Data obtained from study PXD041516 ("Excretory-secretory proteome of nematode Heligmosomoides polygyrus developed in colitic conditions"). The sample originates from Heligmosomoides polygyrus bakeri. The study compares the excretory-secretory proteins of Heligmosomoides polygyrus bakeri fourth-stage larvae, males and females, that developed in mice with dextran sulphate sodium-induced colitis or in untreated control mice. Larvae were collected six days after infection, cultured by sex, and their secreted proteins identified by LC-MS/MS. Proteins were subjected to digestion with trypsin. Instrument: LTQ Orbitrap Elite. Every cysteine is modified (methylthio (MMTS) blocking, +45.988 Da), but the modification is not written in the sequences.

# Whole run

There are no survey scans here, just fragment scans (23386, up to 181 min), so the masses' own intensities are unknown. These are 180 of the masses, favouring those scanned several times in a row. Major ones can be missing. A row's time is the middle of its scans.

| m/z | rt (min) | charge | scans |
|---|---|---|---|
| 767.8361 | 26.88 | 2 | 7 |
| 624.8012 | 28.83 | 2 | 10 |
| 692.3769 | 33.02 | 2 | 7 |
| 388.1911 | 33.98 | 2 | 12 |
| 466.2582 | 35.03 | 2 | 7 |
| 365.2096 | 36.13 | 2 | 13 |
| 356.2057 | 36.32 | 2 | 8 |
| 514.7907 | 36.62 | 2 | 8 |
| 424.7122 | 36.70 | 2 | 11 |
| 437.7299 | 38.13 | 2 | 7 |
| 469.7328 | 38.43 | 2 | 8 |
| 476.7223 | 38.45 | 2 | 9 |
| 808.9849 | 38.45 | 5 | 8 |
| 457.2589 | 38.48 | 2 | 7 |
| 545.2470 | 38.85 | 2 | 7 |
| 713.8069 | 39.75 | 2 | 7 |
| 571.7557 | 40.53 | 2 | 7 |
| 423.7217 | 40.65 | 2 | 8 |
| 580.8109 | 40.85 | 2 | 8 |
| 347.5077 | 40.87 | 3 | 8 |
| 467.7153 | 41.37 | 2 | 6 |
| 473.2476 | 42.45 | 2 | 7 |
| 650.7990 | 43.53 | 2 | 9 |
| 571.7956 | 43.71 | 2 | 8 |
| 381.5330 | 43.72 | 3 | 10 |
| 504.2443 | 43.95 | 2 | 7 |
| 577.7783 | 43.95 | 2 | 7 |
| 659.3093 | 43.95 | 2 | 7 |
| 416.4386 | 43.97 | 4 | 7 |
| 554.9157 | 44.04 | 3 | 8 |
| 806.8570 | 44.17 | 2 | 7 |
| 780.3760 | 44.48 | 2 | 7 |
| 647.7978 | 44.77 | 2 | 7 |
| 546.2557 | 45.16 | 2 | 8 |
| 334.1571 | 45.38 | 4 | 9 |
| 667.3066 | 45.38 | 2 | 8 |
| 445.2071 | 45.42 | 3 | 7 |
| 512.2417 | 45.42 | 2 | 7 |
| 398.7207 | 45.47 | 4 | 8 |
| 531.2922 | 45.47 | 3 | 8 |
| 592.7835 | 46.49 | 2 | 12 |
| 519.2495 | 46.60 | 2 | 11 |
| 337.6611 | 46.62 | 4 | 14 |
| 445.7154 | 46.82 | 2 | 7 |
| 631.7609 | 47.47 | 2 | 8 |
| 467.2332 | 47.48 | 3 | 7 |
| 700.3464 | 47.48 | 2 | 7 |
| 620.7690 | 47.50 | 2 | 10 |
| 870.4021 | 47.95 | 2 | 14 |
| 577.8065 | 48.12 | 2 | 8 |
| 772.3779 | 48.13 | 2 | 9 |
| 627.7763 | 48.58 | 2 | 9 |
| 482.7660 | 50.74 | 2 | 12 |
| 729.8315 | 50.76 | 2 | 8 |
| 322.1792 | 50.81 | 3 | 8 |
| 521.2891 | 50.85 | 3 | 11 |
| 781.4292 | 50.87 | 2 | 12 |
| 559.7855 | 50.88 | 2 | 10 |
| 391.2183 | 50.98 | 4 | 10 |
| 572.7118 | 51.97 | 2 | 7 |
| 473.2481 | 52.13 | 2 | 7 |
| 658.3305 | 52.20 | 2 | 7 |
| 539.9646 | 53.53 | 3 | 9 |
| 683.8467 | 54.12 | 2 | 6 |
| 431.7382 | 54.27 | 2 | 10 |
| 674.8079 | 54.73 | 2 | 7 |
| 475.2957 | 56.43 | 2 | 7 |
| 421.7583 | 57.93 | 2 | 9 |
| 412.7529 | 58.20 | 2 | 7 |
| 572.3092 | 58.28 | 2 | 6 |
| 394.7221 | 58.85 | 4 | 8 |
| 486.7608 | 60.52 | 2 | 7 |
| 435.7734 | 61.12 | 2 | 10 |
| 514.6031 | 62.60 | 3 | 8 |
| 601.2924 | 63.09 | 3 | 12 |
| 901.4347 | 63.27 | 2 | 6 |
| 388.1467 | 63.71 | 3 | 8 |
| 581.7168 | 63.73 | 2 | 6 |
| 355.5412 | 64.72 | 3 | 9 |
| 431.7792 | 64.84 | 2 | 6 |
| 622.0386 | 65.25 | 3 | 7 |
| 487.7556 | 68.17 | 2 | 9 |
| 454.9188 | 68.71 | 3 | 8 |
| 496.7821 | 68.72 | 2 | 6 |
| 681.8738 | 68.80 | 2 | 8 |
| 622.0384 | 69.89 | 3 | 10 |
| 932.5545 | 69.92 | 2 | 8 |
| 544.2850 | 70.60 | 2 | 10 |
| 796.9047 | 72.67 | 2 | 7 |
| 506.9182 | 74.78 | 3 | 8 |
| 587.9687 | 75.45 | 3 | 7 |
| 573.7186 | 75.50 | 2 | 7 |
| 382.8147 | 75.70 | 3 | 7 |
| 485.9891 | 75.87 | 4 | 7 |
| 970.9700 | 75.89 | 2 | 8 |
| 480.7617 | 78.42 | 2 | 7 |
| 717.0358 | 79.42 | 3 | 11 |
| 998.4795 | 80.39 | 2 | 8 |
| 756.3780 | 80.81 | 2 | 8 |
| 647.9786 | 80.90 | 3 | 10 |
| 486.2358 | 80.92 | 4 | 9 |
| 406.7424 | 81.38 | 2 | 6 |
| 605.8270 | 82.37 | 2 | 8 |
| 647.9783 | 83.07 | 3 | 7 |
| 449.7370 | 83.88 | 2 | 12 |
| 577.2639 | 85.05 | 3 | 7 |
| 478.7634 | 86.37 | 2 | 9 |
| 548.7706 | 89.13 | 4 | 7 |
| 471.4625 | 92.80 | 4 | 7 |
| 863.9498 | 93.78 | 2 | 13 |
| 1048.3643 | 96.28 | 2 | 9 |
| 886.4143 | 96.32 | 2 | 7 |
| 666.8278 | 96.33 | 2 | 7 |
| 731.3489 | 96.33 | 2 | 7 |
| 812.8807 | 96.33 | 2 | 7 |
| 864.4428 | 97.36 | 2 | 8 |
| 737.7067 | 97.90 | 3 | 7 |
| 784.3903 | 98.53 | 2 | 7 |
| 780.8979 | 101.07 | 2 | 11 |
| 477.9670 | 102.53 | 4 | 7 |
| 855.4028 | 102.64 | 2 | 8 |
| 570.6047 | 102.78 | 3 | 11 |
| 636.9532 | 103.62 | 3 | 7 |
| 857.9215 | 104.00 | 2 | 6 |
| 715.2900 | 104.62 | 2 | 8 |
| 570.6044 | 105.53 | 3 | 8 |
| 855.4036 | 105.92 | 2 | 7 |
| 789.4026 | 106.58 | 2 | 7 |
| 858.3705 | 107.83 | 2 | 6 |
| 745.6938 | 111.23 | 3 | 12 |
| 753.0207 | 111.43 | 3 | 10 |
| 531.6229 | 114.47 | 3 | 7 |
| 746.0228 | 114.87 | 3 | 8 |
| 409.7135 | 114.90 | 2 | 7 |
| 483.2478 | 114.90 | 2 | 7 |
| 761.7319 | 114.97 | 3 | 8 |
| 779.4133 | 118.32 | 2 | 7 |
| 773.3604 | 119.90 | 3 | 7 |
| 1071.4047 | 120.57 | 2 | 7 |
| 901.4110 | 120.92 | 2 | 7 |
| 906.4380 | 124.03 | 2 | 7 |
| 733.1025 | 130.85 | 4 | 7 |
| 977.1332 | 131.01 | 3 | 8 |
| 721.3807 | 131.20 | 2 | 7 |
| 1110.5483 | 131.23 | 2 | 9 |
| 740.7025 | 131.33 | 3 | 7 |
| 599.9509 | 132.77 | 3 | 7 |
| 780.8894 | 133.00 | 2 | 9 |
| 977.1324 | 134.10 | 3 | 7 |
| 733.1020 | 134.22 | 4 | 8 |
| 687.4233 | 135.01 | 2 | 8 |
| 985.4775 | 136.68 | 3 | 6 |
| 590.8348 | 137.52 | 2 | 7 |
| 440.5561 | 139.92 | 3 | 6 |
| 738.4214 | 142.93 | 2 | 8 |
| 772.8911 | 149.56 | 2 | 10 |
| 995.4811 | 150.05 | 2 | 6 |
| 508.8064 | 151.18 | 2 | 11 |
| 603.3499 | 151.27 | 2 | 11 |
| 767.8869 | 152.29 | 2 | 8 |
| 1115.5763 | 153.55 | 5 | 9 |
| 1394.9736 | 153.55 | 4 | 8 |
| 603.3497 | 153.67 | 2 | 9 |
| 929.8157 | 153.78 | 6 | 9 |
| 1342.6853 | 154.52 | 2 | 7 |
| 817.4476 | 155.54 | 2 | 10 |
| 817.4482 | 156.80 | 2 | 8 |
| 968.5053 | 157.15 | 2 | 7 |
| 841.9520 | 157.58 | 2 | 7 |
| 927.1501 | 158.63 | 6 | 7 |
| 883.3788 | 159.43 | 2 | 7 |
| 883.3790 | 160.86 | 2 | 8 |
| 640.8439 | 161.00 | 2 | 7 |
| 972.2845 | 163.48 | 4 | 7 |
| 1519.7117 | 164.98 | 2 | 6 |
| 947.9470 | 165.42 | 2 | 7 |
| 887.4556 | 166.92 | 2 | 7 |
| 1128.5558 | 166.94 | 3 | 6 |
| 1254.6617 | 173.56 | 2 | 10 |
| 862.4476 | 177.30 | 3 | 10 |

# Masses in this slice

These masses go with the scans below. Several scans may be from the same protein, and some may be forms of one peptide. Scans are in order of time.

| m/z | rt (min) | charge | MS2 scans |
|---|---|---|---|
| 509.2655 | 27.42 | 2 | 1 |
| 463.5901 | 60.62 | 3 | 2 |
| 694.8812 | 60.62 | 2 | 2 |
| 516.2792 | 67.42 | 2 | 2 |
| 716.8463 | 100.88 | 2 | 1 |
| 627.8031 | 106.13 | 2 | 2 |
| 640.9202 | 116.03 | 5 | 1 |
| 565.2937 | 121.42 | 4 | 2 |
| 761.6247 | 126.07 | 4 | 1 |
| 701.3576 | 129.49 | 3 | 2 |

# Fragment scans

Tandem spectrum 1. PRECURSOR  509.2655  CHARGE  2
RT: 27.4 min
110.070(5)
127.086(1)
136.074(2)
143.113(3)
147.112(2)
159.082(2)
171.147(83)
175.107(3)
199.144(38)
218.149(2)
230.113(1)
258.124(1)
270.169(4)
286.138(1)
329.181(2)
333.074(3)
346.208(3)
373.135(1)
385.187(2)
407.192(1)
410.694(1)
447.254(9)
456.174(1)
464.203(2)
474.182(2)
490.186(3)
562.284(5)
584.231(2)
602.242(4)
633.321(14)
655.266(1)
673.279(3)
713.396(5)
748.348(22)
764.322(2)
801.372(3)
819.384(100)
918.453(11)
Interpretation: VVADADTQAK
Reliability: firm
Fragment matches: 147.112 y1; 171.147 a2; 199.144 b2; 218.149 y2; 230.113 int(TQ); 286.138 int(VAD); 329.181 y3-NH3; 346.208 y3; 373.135 int(ADAD); 447.254 y4; 562.284 y5; 633.321 y6; 748.348 y7; 801.372 y8-H2O; 819.384 y8; 918.453 y9

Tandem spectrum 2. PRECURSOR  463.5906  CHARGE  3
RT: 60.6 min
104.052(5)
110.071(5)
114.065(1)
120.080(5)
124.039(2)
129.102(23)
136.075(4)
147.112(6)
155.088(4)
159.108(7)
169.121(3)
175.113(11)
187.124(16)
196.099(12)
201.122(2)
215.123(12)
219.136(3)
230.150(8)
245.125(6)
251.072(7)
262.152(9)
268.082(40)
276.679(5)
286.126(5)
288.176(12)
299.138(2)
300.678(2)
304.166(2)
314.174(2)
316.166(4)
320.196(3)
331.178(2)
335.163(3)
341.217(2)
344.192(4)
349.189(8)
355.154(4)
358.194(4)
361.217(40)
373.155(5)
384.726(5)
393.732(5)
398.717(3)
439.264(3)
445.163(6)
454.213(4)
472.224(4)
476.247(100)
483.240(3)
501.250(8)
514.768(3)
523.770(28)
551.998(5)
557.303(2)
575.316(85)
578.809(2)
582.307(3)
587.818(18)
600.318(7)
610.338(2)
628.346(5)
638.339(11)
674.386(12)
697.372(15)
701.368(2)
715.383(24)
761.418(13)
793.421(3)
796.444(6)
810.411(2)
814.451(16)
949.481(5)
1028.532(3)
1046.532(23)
Interpretation: LTKPGMSVVDVSR
Reliability: firm
Fragment matches: 104.052 Imm-M; 230.150 int(TK); 245.125 y2-NH3; 262.152 y2; 314.174 int(VVD); 344.192 y3-NH3; 349.189 b7-H2O^2; 358.194 b7^2; 361.217 y3; 373.155 int(PGMS); 472.224 int(PGMSV); 476.247 y4; 523.770 y10^2; 557.303 y5-H2O; 575.316 y5; 578.809 y11-H2O^2; 587.818 y11^2; 610.338 b6-H2O; 628.346 b6; 638.339 y12^2; 674.386 y6; 697.372 b7-H2O; 715.383 b7; 761.418 y7; 796.444 b8-H2O; 814.451 b8; 949.481 y9; 1046.532 y10

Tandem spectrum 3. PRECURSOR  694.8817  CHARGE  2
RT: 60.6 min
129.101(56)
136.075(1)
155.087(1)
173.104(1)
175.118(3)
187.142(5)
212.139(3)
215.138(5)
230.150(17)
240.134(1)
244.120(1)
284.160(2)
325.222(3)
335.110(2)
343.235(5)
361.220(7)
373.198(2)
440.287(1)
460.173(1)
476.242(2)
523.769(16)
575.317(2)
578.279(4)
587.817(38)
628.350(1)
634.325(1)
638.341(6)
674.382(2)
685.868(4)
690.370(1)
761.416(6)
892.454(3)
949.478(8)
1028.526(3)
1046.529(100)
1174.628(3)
Same neutral mass as scan 2, at another charge and at about the same time. Shared peaks include scan 2's y5, y6, y7, y9, y10, y10^2, y11^2 and y12^2.
Interpretation: LTKPGMSVVDVSR
Reliability: firm
Fragment matches: 175.118 y1; 187.142 a2; 212.139 int(TK-H2O); 215.138 b2; 230.150 int(TK); 325.222 b3-H2O; 343.235 b3; 361.220 y3; 440.287 b4; 476.242 y4; 523.769 y10^2; 575.317 y5; 587.817 y11^2; 628.350 b6; 638.341 y12^2; 674.382 y6; 685.868 precursor-H2O^2; 761.416 y7; 892.454 y8; 949.478 y9; 1046.529 y10; 1174.628 y11

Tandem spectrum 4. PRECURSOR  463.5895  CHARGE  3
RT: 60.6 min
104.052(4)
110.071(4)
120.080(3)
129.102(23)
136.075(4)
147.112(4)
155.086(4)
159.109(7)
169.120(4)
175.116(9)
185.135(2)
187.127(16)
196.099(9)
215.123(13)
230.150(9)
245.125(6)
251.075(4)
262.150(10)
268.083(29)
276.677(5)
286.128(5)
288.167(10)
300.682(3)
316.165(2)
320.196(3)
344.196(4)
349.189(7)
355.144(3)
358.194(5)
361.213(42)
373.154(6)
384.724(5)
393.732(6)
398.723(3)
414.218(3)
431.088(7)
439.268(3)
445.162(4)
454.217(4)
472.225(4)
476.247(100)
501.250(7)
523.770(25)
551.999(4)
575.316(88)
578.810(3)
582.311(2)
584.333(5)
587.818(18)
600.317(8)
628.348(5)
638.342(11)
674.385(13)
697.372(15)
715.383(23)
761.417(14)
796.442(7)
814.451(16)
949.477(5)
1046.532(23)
The same neutral mass as scan 3, at another charge and at about the same time. The peaks in common include scan 3's y5, y6, y7, y9, y10, y10^2, y11^2 and y12^2.
Interpretation: LTKPGMSVVDVSR
Reliability: firm
Fragment matches: 104.052 Imm-M; 230.150 int(TK); 245.125 y2-NH3; 262.150 y2; 344.196 y3-NH3; 349.189 b7-H2O^2; 358.194 b7^2; 373.154 int(PGMS); 398.723 b8-H2O^2; 414.218 int(KPGM); 472.225 int(PGMSV); 476.247 y4; 523.770 y10^2; 575.316 y5; 578.810 y11-H2O^2; 587.818 y11^2; 628.348 b6; 638.342 y12^2; 674.385 y6; 697.372 b7-H2O; 715.383 b7; 761.417 y7; 796.442 b8-H2O; 814.451 b8; 949.477 y9; 1046.532 y10

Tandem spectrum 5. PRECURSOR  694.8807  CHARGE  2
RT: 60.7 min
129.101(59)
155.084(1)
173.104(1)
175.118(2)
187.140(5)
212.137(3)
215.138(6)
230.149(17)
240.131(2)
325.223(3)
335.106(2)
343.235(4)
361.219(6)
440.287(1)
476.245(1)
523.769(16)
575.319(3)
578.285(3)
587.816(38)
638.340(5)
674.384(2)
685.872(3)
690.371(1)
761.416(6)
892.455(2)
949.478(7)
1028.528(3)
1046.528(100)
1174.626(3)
Same neutral mass as scan 4, at another charge and at about the same time. Shared peaks include scan 4's y5, y6, y7, y9, y10, y10^2, y11^2 and y12^2.
Interpretation: LTKPGMSVVDVSR
Reliability: firm
Fragment matches: 175.118 y1; 212.137 int(TK-H2O); 215.138 b2; 230.149 int(TK); 325.223 b3-H2O; 343.235 b3; 361.219 y3; 440.287 b4; 476.245 y4; 523.769 y10^2; 575.319 y5; 587.816 y11^2; 638.340 y12^2; 674.384 y6; 685.872 precursor-H2O^2; 761.416 y7; 892.455 y8; 949.478 y9; 1046.528 y10; 1174.626 y11

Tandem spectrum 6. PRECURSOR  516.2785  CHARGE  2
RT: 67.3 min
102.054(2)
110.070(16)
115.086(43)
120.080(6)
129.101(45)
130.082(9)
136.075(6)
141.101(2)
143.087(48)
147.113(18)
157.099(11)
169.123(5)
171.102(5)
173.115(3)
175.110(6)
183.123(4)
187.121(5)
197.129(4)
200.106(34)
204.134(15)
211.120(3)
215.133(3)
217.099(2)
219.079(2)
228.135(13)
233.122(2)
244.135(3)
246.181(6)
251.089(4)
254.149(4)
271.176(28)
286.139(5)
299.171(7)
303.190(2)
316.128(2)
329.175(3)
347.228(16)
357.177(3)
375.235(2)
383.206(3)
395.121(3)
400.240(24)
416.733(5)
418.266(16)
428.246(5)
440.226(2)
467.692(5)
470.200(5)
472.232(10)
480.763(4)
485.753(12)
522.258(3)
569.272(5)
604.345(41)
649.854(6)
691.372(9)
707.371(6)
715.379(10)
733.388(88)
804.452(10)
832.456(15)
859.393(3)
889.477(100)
Interpretation: AAGVEWATVK
Reliability: firm
Fragment matches: 102.054 Imm-E; 115.086 a2; 129.101 y1-H2O; 147.113 y1; 228.135 int(AGV); 246.181 y2; 271.176 a4; 286.139 int(GVE); 299.171 b4; 316.128 int(EW); 347.228 y3; 357.177 int(AGVE); 416.733 y7^2; 418.266 y4; 480.763 y9^2; 604.345 y5; 715.379 y6-H2O; 733.388 y6; 832.456 y7; 889.477 y8

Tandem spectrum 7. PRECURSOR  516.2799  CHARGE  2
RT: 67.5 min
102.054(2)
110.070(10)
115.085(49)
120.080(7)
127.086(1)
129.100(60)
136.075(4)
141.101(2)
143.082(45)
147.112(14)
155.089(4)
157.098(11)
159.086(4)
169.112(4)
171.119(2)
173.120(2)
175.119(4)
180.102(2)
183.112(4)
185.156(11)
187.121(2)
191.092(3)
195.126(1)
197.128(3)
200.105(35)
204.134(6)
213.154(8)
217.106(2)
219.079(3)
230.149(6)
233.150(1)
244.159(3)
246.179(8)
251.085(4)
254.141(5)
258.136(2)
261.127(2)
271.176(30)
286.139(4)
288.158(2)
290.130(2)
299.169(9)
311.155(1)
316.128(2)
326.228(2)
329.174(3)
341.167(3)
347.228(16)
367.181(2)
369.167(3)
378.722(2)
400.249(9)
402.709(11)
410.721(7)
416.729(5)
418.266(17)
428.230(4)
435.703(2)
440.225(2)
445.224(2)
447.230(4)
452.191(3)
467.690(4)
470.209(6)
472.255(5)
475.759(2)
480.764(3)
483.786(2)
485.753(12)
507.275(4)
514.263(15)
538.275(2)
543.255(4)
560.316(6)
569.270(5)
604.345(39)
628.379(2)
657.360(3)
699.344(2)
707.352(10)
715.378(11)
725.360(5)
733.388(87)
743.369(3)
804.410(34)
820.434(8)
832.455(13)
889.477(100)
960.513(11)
The same precursor as scan 6 and at about the same time. The peaks in common include scan 6's y3, y4, y5, y6, y7, y7^2, y8 and y9^2.
Interpretation: AAGVEWATVK
Reliability: firm
Fragment matches: 102.054 Imm-E; 115.085 a2; 129.100 y1-H2O; 143.082 b2; 147.112 y1; 157.098 int(GV); 200.105 b3; 246.179 y2; 271.176 a4; 286.139 int(GVE); 299.169 b4; 316.128 int(EW); 347.228 y3; 400.249 y4-H2O; 416.729 y7^2; 418.266 y4; 472.255 y9-NH3^2; 480.764 y9^2; 507.275 precursor-H2O^2; 604.345 y5; 715.378 y6-H2O; 733.388 y6; 832.455 y7; 889.477 y8; 960.513 y9

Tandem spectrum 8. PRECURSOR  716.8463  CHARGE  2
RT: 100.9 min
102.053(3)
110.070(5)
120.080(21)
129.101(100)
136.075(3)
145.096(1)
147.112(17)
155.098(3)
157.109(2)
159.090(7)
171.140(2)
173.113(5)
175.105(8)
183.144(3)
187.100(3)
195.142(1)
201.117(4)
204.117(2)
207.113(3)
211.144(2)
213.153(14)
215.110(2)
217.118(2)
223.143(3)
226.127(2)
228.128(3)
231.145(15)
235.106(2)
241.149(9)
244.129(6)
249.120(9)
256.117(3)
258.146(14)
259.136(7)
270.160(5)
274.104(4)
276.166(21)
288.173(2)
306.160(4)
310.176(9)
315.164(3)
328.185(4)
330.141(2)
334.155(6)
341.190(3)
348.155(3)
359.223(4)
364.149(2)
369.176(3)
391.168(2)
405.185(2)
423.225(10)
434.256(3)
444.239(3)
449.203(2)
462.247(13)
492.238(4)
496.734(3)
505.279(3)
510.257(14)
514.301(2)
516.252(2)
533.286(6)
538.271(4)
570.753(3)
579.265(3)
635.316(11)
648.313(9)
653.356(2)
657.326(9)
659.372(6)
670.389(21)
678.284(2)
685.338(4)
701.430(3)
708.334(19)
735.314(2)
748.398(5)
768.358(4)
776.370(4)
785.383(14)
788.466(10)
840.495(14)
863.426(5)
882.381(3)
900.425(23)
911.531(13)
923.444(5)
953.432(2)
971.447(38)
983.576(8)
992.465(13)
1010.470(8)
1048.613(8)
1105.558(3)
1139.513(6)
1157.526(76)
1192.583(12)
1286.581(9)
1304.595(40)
Interpretation: KFWADQFSFEK
Reliability: firm
Fragment matches: 120.080 Imm-F; 129.101 y1-H2O; 147.112 y1; 159.090 Imm-W; 207.113 int(FS-CO); 235.106 int(FS); 258.146 y2-H2O; 276.166 b2; 306.160 int(FW-CO); 334.155 int(FW); 364.149 int(SFE); 423.225 y3; 434.256 a3; 444.239 b3-H2O; 462.247 b3; 492.238 y4-H2O; 496.734 b8-H2O^2; 510.257 y4; 516.252 b4-NH3; 533.286 b4; 570.753 b9-NH3^2; 579.265 b9^2; 648.313 b5; 657.326 y5; 708.334 precursor-NH3^2; 768.358 y6-NH3; 776.370 b6; 785.383 y6; 900.425 y7; 923.444 b7; 953.432 y8-H2O; 971.447 y8; 992.465 b8-H2O; 1010.470 b8; 1139.513 b9-H2O; 1157.526 b9; 1286.581 b10; 1304.595 y10

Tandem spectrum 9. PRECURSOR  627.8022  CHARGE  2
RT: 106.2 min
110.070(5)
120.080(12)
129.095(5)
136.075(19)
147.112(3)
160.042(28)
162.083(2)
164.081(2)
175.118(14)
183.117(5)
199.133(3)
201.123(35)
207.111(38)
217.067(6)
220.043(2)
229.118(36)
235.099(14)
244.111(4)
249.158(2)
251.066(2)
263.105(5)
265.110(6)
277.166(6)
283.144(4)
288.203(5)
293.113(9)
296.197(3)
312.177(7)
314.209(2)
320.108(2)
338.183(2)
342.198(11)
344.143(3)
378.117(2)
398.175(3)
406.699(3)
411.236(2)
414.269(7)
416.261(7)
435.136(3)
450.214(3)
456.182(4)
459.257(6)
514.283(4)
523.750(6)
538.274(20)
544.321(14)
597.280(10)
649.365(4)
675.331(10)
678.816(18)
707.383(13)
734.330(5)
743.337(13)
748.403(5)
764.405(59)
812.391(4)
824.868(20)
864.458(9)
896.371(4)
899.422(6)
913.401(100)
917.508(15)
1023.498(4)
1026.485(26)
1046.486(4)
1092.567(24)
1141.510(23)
Interpretation: LDICGYQQLR
Reliability: firm
Fragment matches: 136.075 Imm-Y; 175.118 y1; 201.123 a2; 229.118 b2; 288.203 y2; 314.209 a3; 320.108 int(ICG); 342.198 b3; 378.117 int(DIC); 416.261 y3; 435.136 int(DICG); 544.321 y4; 707.383 y5; 764.405 y6; 896.371 y7-NH3; 913.401 y7; 1026.485 y8; 1141.510 y9

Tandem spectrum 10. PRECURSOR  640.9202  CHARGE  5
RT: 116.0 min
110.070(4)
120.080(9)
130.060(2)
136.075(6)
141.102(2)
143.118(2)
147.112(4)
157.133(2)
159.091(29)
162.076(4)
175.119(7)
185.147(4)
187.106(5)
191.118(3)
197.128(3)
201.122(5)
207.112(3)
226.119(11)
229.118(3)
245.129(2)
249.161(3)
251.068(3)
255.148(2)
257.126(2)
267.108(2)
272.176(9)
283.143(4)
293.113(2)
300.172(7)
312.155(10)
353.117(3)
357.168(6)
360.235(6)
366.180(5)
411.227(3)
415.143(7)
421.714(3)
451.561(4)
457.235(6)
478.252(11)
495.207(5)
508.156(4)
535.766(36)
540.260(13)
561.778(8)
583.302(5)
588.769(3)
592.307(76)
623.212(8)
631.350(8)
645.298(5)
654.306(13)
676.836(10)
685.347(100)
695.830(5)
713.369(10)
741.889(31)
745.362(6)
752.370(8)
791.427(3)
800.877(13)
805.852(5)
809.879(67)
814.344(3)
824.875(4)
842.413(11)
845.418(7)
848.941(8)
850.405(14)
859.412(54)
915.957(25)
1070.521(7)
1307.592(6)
Interpretation: EVHEGFDKHDIPVDVLWLDIEHTDGKR picked at isotope +1
Reliability: firm
Fragment matches: 110.070 Imm-H; 120.080 Imm-F; 159.091 y4^3; 175.119 y1; 197.128 int(PV); 201.122 a2; 229.118 b2; 267.108 int(HE); 272.176 int(LW-CO); 300.172 int(LW); 312.155 int(PVD); 360.235 y3; 366.180 b3; 411.227 int(PVDV); 421.714 y7^2; 457.235 y11^3; 478.252 y8^2; 535.766 y9^2; 540.260 b14^3; 583.302 y10-H2O^2; 592.307 y10^2; 645.298 b11-H2O^2; 654.306 b11^2; 676.836 y11-NH3^2; 685.347 y11^2; 713.369 y6; 741.889 y12^2; 752.370 b13^2; 791.427 y13^2; 800.877 b14-H2O^2; 809.879 b14^2; 814.344 b7; 842.413 y7; 848.941 y14^2; 850.405 b15-H2O^2; 859.412 b15^2; 915.957 b16^2; 1070.521 y9; 1307.592 b11

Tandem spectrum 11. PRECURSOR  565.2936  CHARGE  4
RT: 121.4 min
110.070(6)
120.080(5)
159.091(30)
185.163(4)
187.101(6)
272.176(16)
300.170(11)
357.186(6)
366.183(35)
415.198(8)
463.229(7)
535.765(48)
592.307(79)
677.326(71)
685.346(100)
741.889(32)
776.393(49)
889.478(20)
Interpretation: HDIPVDVLWLDIEHTDGKR
Reliability: firm
Fragment matches: 110.070 Imm-H; 159.091 y4^3; 272.176 int(LW-CO); 300.170 int(LW); 357.186 y6^2; 415.198 int(WLD); 463.229 b4; 535.765 y9^2; 592.307 y10^2; 677.326 b6; 685.346 y11^2; 741.889 y12^2; 776.393 b7; 889.478 b8

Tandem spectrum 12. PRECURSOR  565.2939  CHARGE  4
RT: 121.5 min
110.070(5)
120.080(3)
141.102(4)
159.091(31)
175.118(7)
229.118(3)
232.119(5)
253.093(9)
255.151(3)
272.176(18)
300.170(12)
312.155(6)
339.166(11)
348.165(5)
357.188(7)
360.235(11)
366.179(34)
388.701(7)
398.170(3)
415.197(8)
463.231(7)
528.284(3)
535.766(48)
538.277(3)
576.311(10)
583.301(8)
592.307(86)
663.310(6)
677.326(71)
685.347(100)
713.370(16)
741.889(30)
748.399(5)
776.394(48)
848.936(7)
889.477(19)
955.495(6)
The same precursor as scan 11 and at about the same time. Recurring here: scan 11's b7, b8, y4^3, y6^2, y9^2, y10^2, y11^2 and y12^2.
Interpretation: HDIPVDVLWLDIEHTDGKR
Reliability: firm
Fragment matches: 110.070 Imm-H; 159.091 y4^3; 175.118 y1; 229.118 int(DI); 232.119 b4^2; 253.093 b2; 272.176 int(LW-CO); 300.170 int(LW); 312.155 int(PVD); 339.166 b6^2; 348.165 b3-H2O; 357.188 y6^2; 360.235 y3; 366.179 b3; 388.701 b7^2; 415.197 int(WLD); 463.231 b4; 528.284 int(LWLD); 535.766 y9^2; 538.277 b9^2; 576.311 y5; 583.301 y10-H2O^2; 592.307 y10^2; 677.326 b6; 685.347 y11^2; 713.370 y6; 741.889 y12^2; 748.399 a7; 776.394 b7; 848.936 y14^2; 889.477 b8; 955.495 y8

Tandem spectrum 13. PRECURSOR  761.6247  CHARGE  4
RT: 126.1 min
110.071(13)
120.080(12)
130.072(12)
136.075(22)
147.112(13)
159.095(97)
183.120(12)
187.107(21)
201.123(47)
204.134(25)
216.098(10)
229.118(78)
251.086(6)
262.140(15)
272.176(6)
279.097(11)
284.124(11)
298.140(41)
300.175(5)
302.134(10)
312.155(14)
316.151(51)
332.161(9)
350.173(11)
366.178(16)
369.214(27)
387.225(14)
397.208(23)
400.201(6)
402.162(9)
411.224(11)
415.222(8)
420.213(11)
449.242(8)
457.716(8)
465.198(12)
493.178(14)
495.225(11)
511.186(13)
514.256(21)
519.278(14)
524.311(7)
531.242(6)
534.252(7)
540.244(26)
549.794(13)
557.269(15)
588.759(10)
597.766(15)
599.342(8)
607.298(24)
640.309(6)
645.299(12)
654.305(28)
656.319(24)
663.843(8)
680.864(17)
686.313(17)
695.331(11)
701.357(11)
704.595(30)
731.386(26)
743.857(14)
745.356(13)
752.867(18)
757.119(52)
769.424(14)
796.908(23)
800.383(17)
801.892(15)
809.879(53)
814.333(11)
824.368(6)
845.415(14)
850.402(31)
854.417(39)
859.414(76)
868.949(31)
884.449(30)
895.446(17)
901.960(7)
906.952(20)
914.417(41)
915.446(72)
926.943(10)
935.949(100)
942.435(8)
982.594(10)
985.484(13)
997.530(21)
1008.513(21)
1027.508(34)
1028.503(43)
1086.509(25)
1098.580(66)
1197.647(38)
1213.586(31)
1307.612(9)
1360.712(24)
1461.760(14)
Interpretation: EVHEGFDKHDIPVDVLWLDIEHTDGK
Reliability: firm
Fragment matches: 110.071 Imm-H; 120.080 Imm-F; 147.112 y1; 187.107 y2-NH3; 201.123 a2; 204.134 y2; 229.118 b2; 302.134 y3-NH3; 312.155 int(PVD); 366.178 b3; 400.201 y7^2; 411.224 int(PVDV); 420.213 y4; 457.716 y8^2; 495.225 b4; 514.256 y9^2; 524.311 int(PVDVL); 531.242 b9-H2O^2; 540.244 b9^2; 557.269 y5; 588.759 b10-H2O^2; 597.766 b10^2; 607.298 y10^2; 645.299 b11-H2O^2; 654.305 b11^2; 663.843 y11^2; 686.313 y6; 701.357 y18^3; 704.595 y24^4; 743.857 b13-NH3^2; 757.119 precursor-H2O^4; 809.879 b14^2; 814.333 b7; 850.402 b15-H2O^2; 859.414 b15^2; 868.949 y15^2; 906.952 b16-H2O^2; 914.417 y8; 942.435 b8; 1027.508 y9; 1028.503 y9 M+1; 1213.586 y10; 1307.612 b11
Likely co-fragmented peptide: IDSVYDMTYVTLDIHSAVDK [z=3] - 262.140 y2; 316.151 b3; 415.222 b4; 519.278 y5; 769.424 y7; 884.449 y8; 997.530 y9; 1098.580 y10; 1197.647 y11; 1360.712 y12; 1461.760 y13

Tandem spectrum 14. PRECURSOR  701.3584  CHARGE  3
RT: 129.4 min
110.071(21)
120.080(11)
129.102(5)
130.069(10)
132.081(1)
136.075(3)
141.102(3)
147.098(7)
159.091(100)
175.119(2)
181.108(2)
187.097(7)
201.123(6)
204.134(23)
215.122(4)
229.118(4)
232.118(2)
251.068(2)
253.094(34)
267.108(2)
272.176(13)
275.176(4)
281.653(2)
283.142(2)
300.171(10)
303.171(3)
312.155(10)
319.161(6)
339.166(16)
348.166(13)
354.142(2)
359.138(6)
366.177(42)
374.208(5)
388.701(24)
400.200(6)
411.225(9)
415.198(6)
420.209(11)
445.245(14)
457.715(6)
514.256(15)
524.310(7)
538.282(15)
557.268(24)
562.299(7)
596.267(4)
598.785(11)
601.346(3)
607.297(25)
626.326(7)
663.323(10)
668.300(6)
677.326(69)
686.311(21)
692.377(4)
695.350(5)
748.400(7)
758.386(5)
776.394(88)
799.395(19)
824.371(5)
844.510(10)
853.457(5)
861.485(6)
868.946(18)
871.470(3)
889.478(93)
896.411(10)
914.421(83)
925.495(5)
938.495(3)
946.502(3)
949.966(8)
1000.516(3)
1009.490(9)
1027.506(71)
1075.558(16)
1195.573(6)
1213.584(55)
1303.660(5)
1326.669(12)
Relative to scan 11, the neutral mass is about 156.09 Da lighter. Shared peaks include that scan's b6, b7 and b8. Moved by the same mass, divided by the ion's charge: that scan's y9^2 to 457.715 (y8^2 here), y10^2 to 514.256 (y9^2 here), y11^2 to 607.297 (y10^2 here).
Interpretation: HDIPVDVLWLDIEHTDGK
Reliability: firm
Fragment matches: 110.071 Imm-H; 129.102 y1-H2O; 159.091 Imm-W; 201.123 int(DI-CO); 204.134 y2; 229.118 int(DI); 232.118 b4^2; 253.094 b2; 267.108 int(EH); 272.176 int(LW-CO); 281.653 b5^2; 300.171 int(LW); 312.155 int(PVD); 319.161 y3; 339.166 b6^2; 348.166 b3-H2O; 354.142 int(HTD); 366.177 b3; 388.701 b7^2; 400.200 y7^2; 411.225 int(PVDV); 415.198 int(WLD); 420.209 y4; 445.245 b8^2; 457.715 y8^2; 514.256 y9^2; 524.310 int(PVDVL); 538.282 b9^2; 557.268 y5; 562.299 b5; 598.785 y10-NH3^2; 607.297 y10^2; 668.300 y6-H2O; 677.326 b6; 686.311 y6; 695.350 precursor-H2O^3; 748.400 a7; 758.386 b7-H2O; 776.394 b7; 799.395 y7; 861.485 a8; 868.946 y15^2; 871.470 b8-H2O; 889.478 b8; 896.411 y8-H2O; 914.421 y8; 925.495 y16^2; 949.966 b16^2; 1009.490 y9-H2O; 1027.506 y9; 1075.558 b9; 1195.573 y10-H2O; 1213.584 y10; 1303.660 b11; 1326.669 y11

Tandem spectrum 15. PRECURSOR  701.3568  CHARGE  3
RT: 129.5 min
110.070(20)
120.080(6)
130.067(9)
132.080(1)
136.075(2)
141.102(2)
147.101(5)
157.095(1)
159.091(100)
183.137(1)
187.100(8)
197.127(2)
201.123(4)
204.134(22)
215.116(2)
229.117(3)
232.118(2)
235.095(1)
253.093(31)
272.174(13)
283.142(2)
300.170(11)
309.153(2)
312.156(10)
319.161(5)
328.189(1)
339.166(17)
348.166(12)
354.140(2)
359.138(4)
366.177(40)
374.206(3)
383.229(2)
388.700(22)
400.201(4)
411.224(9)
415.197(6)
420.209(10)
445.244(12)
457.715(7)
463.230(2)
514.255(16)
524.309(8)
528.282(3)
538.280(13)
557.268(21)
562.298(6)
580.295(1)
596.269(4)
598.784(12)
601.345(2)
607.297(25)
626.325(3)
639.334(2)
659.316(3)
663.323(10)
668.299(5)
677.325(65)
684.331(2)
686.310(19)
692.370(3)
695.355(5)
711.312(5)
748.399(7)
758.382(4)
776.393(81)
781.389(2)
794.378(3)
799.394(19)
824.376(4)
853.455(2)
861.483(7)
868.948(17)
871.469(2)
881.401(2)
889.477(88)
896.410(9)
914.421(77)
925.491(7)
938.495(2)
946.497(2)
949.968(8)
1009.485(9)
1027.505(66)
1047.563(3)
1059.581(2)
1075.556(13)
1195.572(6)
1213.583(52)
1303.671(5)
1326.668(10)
Same precursor as scan 14 and at about the same time. Shared peaks include that scan's y8^2, y9, y9^2, y10, y10^2, y11, y15^2 and y16^2.
Interpretation: HDIPVDVLWLDIEHTDGK
Reliability: firm
Fragment matches: 110.070 Imm-H; 159.091 Imm-W; 197.127 int(PV); 201.123 int(DI-CO); 204.134 y2; 229.117 int(DI); 232.118 b4^2; 253.093 b2; 272.174 int(LW-CO); 300.170 int(LW); 312.156 int(PVD); 319.161 y3; 328.189 int(DVL); 339.166 b6^2; 348.166 b3-H2O; 354.140 int(HTD); 366.177 b3; 388.700 b7^2; 400.201 y7^2; 411.224 int(PVDV); 415.197 int(WLD); 420.209 y4; 445.244 b8^2; 457.715 y8^2; 463.230 b4; 514.255 y9^2; 524.309 int(PVDVL); 528.282 int(LWLD); 538.280 b9^2; 557.268 y5; 562.298 b5; 598.784 y10-NH3^2; 607.297 y10^2; 659.316 b6-H2O; 668.299 y6-H2O; 677.325 b6; 686.310 y6; 695.355 precursor-H2O^3; 748.399 a7; 758.382 b7-H2O; 776.393 b7; 781.389 y7-H2O; 799.394 y7; 861.483 a8; 868.948 y15^2; 871.469 b8-H2O; 889.477 b8; 896.410 y8-H2O; 914.421 y8; 925.491 y16^2; 949.968 b16^2; 1009.485 y9-H2O; 1027.505 y9; 1047.563 a9; 1075.556 b9; 1195.572 y10-H2O; 1213.583 y10; 1303.671 b11; 1326.668 y11

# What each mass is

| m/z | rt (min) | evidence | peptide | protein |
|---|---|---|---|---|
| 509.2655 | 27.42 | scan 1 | VVADADTQAK | Gal_mutarotas_2 domain-containing protein (A0A3P7Z0W7) |
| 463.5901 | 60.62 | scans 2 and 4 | LTKPGMSVVDVSR | HMG box domain-containing protein (A0A183G809) |
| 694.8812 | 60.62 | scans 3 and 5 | LTKPGMSVVDVSR | HMG box domain-containing protein (A0A183G809) |
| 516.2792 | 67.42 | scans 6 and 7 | AAGVEWATVK | HMG box domain-containing protein (A0A183G809) |
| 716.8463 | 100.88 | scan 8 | KFWADQFSFEK | Gal_mutarotas_2 domain-containing protein (A0A3P7Z0W7) |
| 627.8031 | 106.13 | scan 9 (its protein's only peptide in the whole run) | LDICGYQQLR | Uncharacterized protein (A0A183GDS5) (rests on one peptide) |
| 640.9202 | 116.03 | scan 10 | EVHEGFDKHDIPVDVLWLDIEHTDGKR picked at isotope +1 | Gal_mutarotas_2 domain-containing protein (A0A3P7Z0W7) |
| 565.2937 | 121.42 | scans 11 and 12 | HDIPVDVLWLDIEHTDGKR | Gal_mutarotas_2 domain-containing protein (A0A3P7Z0W7) |
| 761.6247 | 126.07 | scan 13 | EVHEGFDKHDIPVDVLWLDIEHTDGK | Gal_mutarotas_2 domain-containing protein (A0A3P7Z0W7) |
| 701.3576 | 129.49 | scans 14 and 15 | HDIPVDVLWLDIEHTDGK | Gal_mutarotas_2 domain-containing protein (A0A3P7Z0W7) |

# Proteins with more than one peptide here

- Scans 1, 8, 10, 11, 12, 13, 14 and 15: 6 peptides of Gal_mutarotas_2 domain-containing protein (HPBE_LOCUS12778, A0A3P7Z0W7). These scans cover residues 214-223, 288-314 and 396-406 of its 780 residues.
- Scans 2, 3, 4, 5, 6 and 7: 2 peptides of HMG box domain-containing protein (HPBE_LOCUS17967, A0A183G809). These scans cover residues 52-74 of its 104 residues.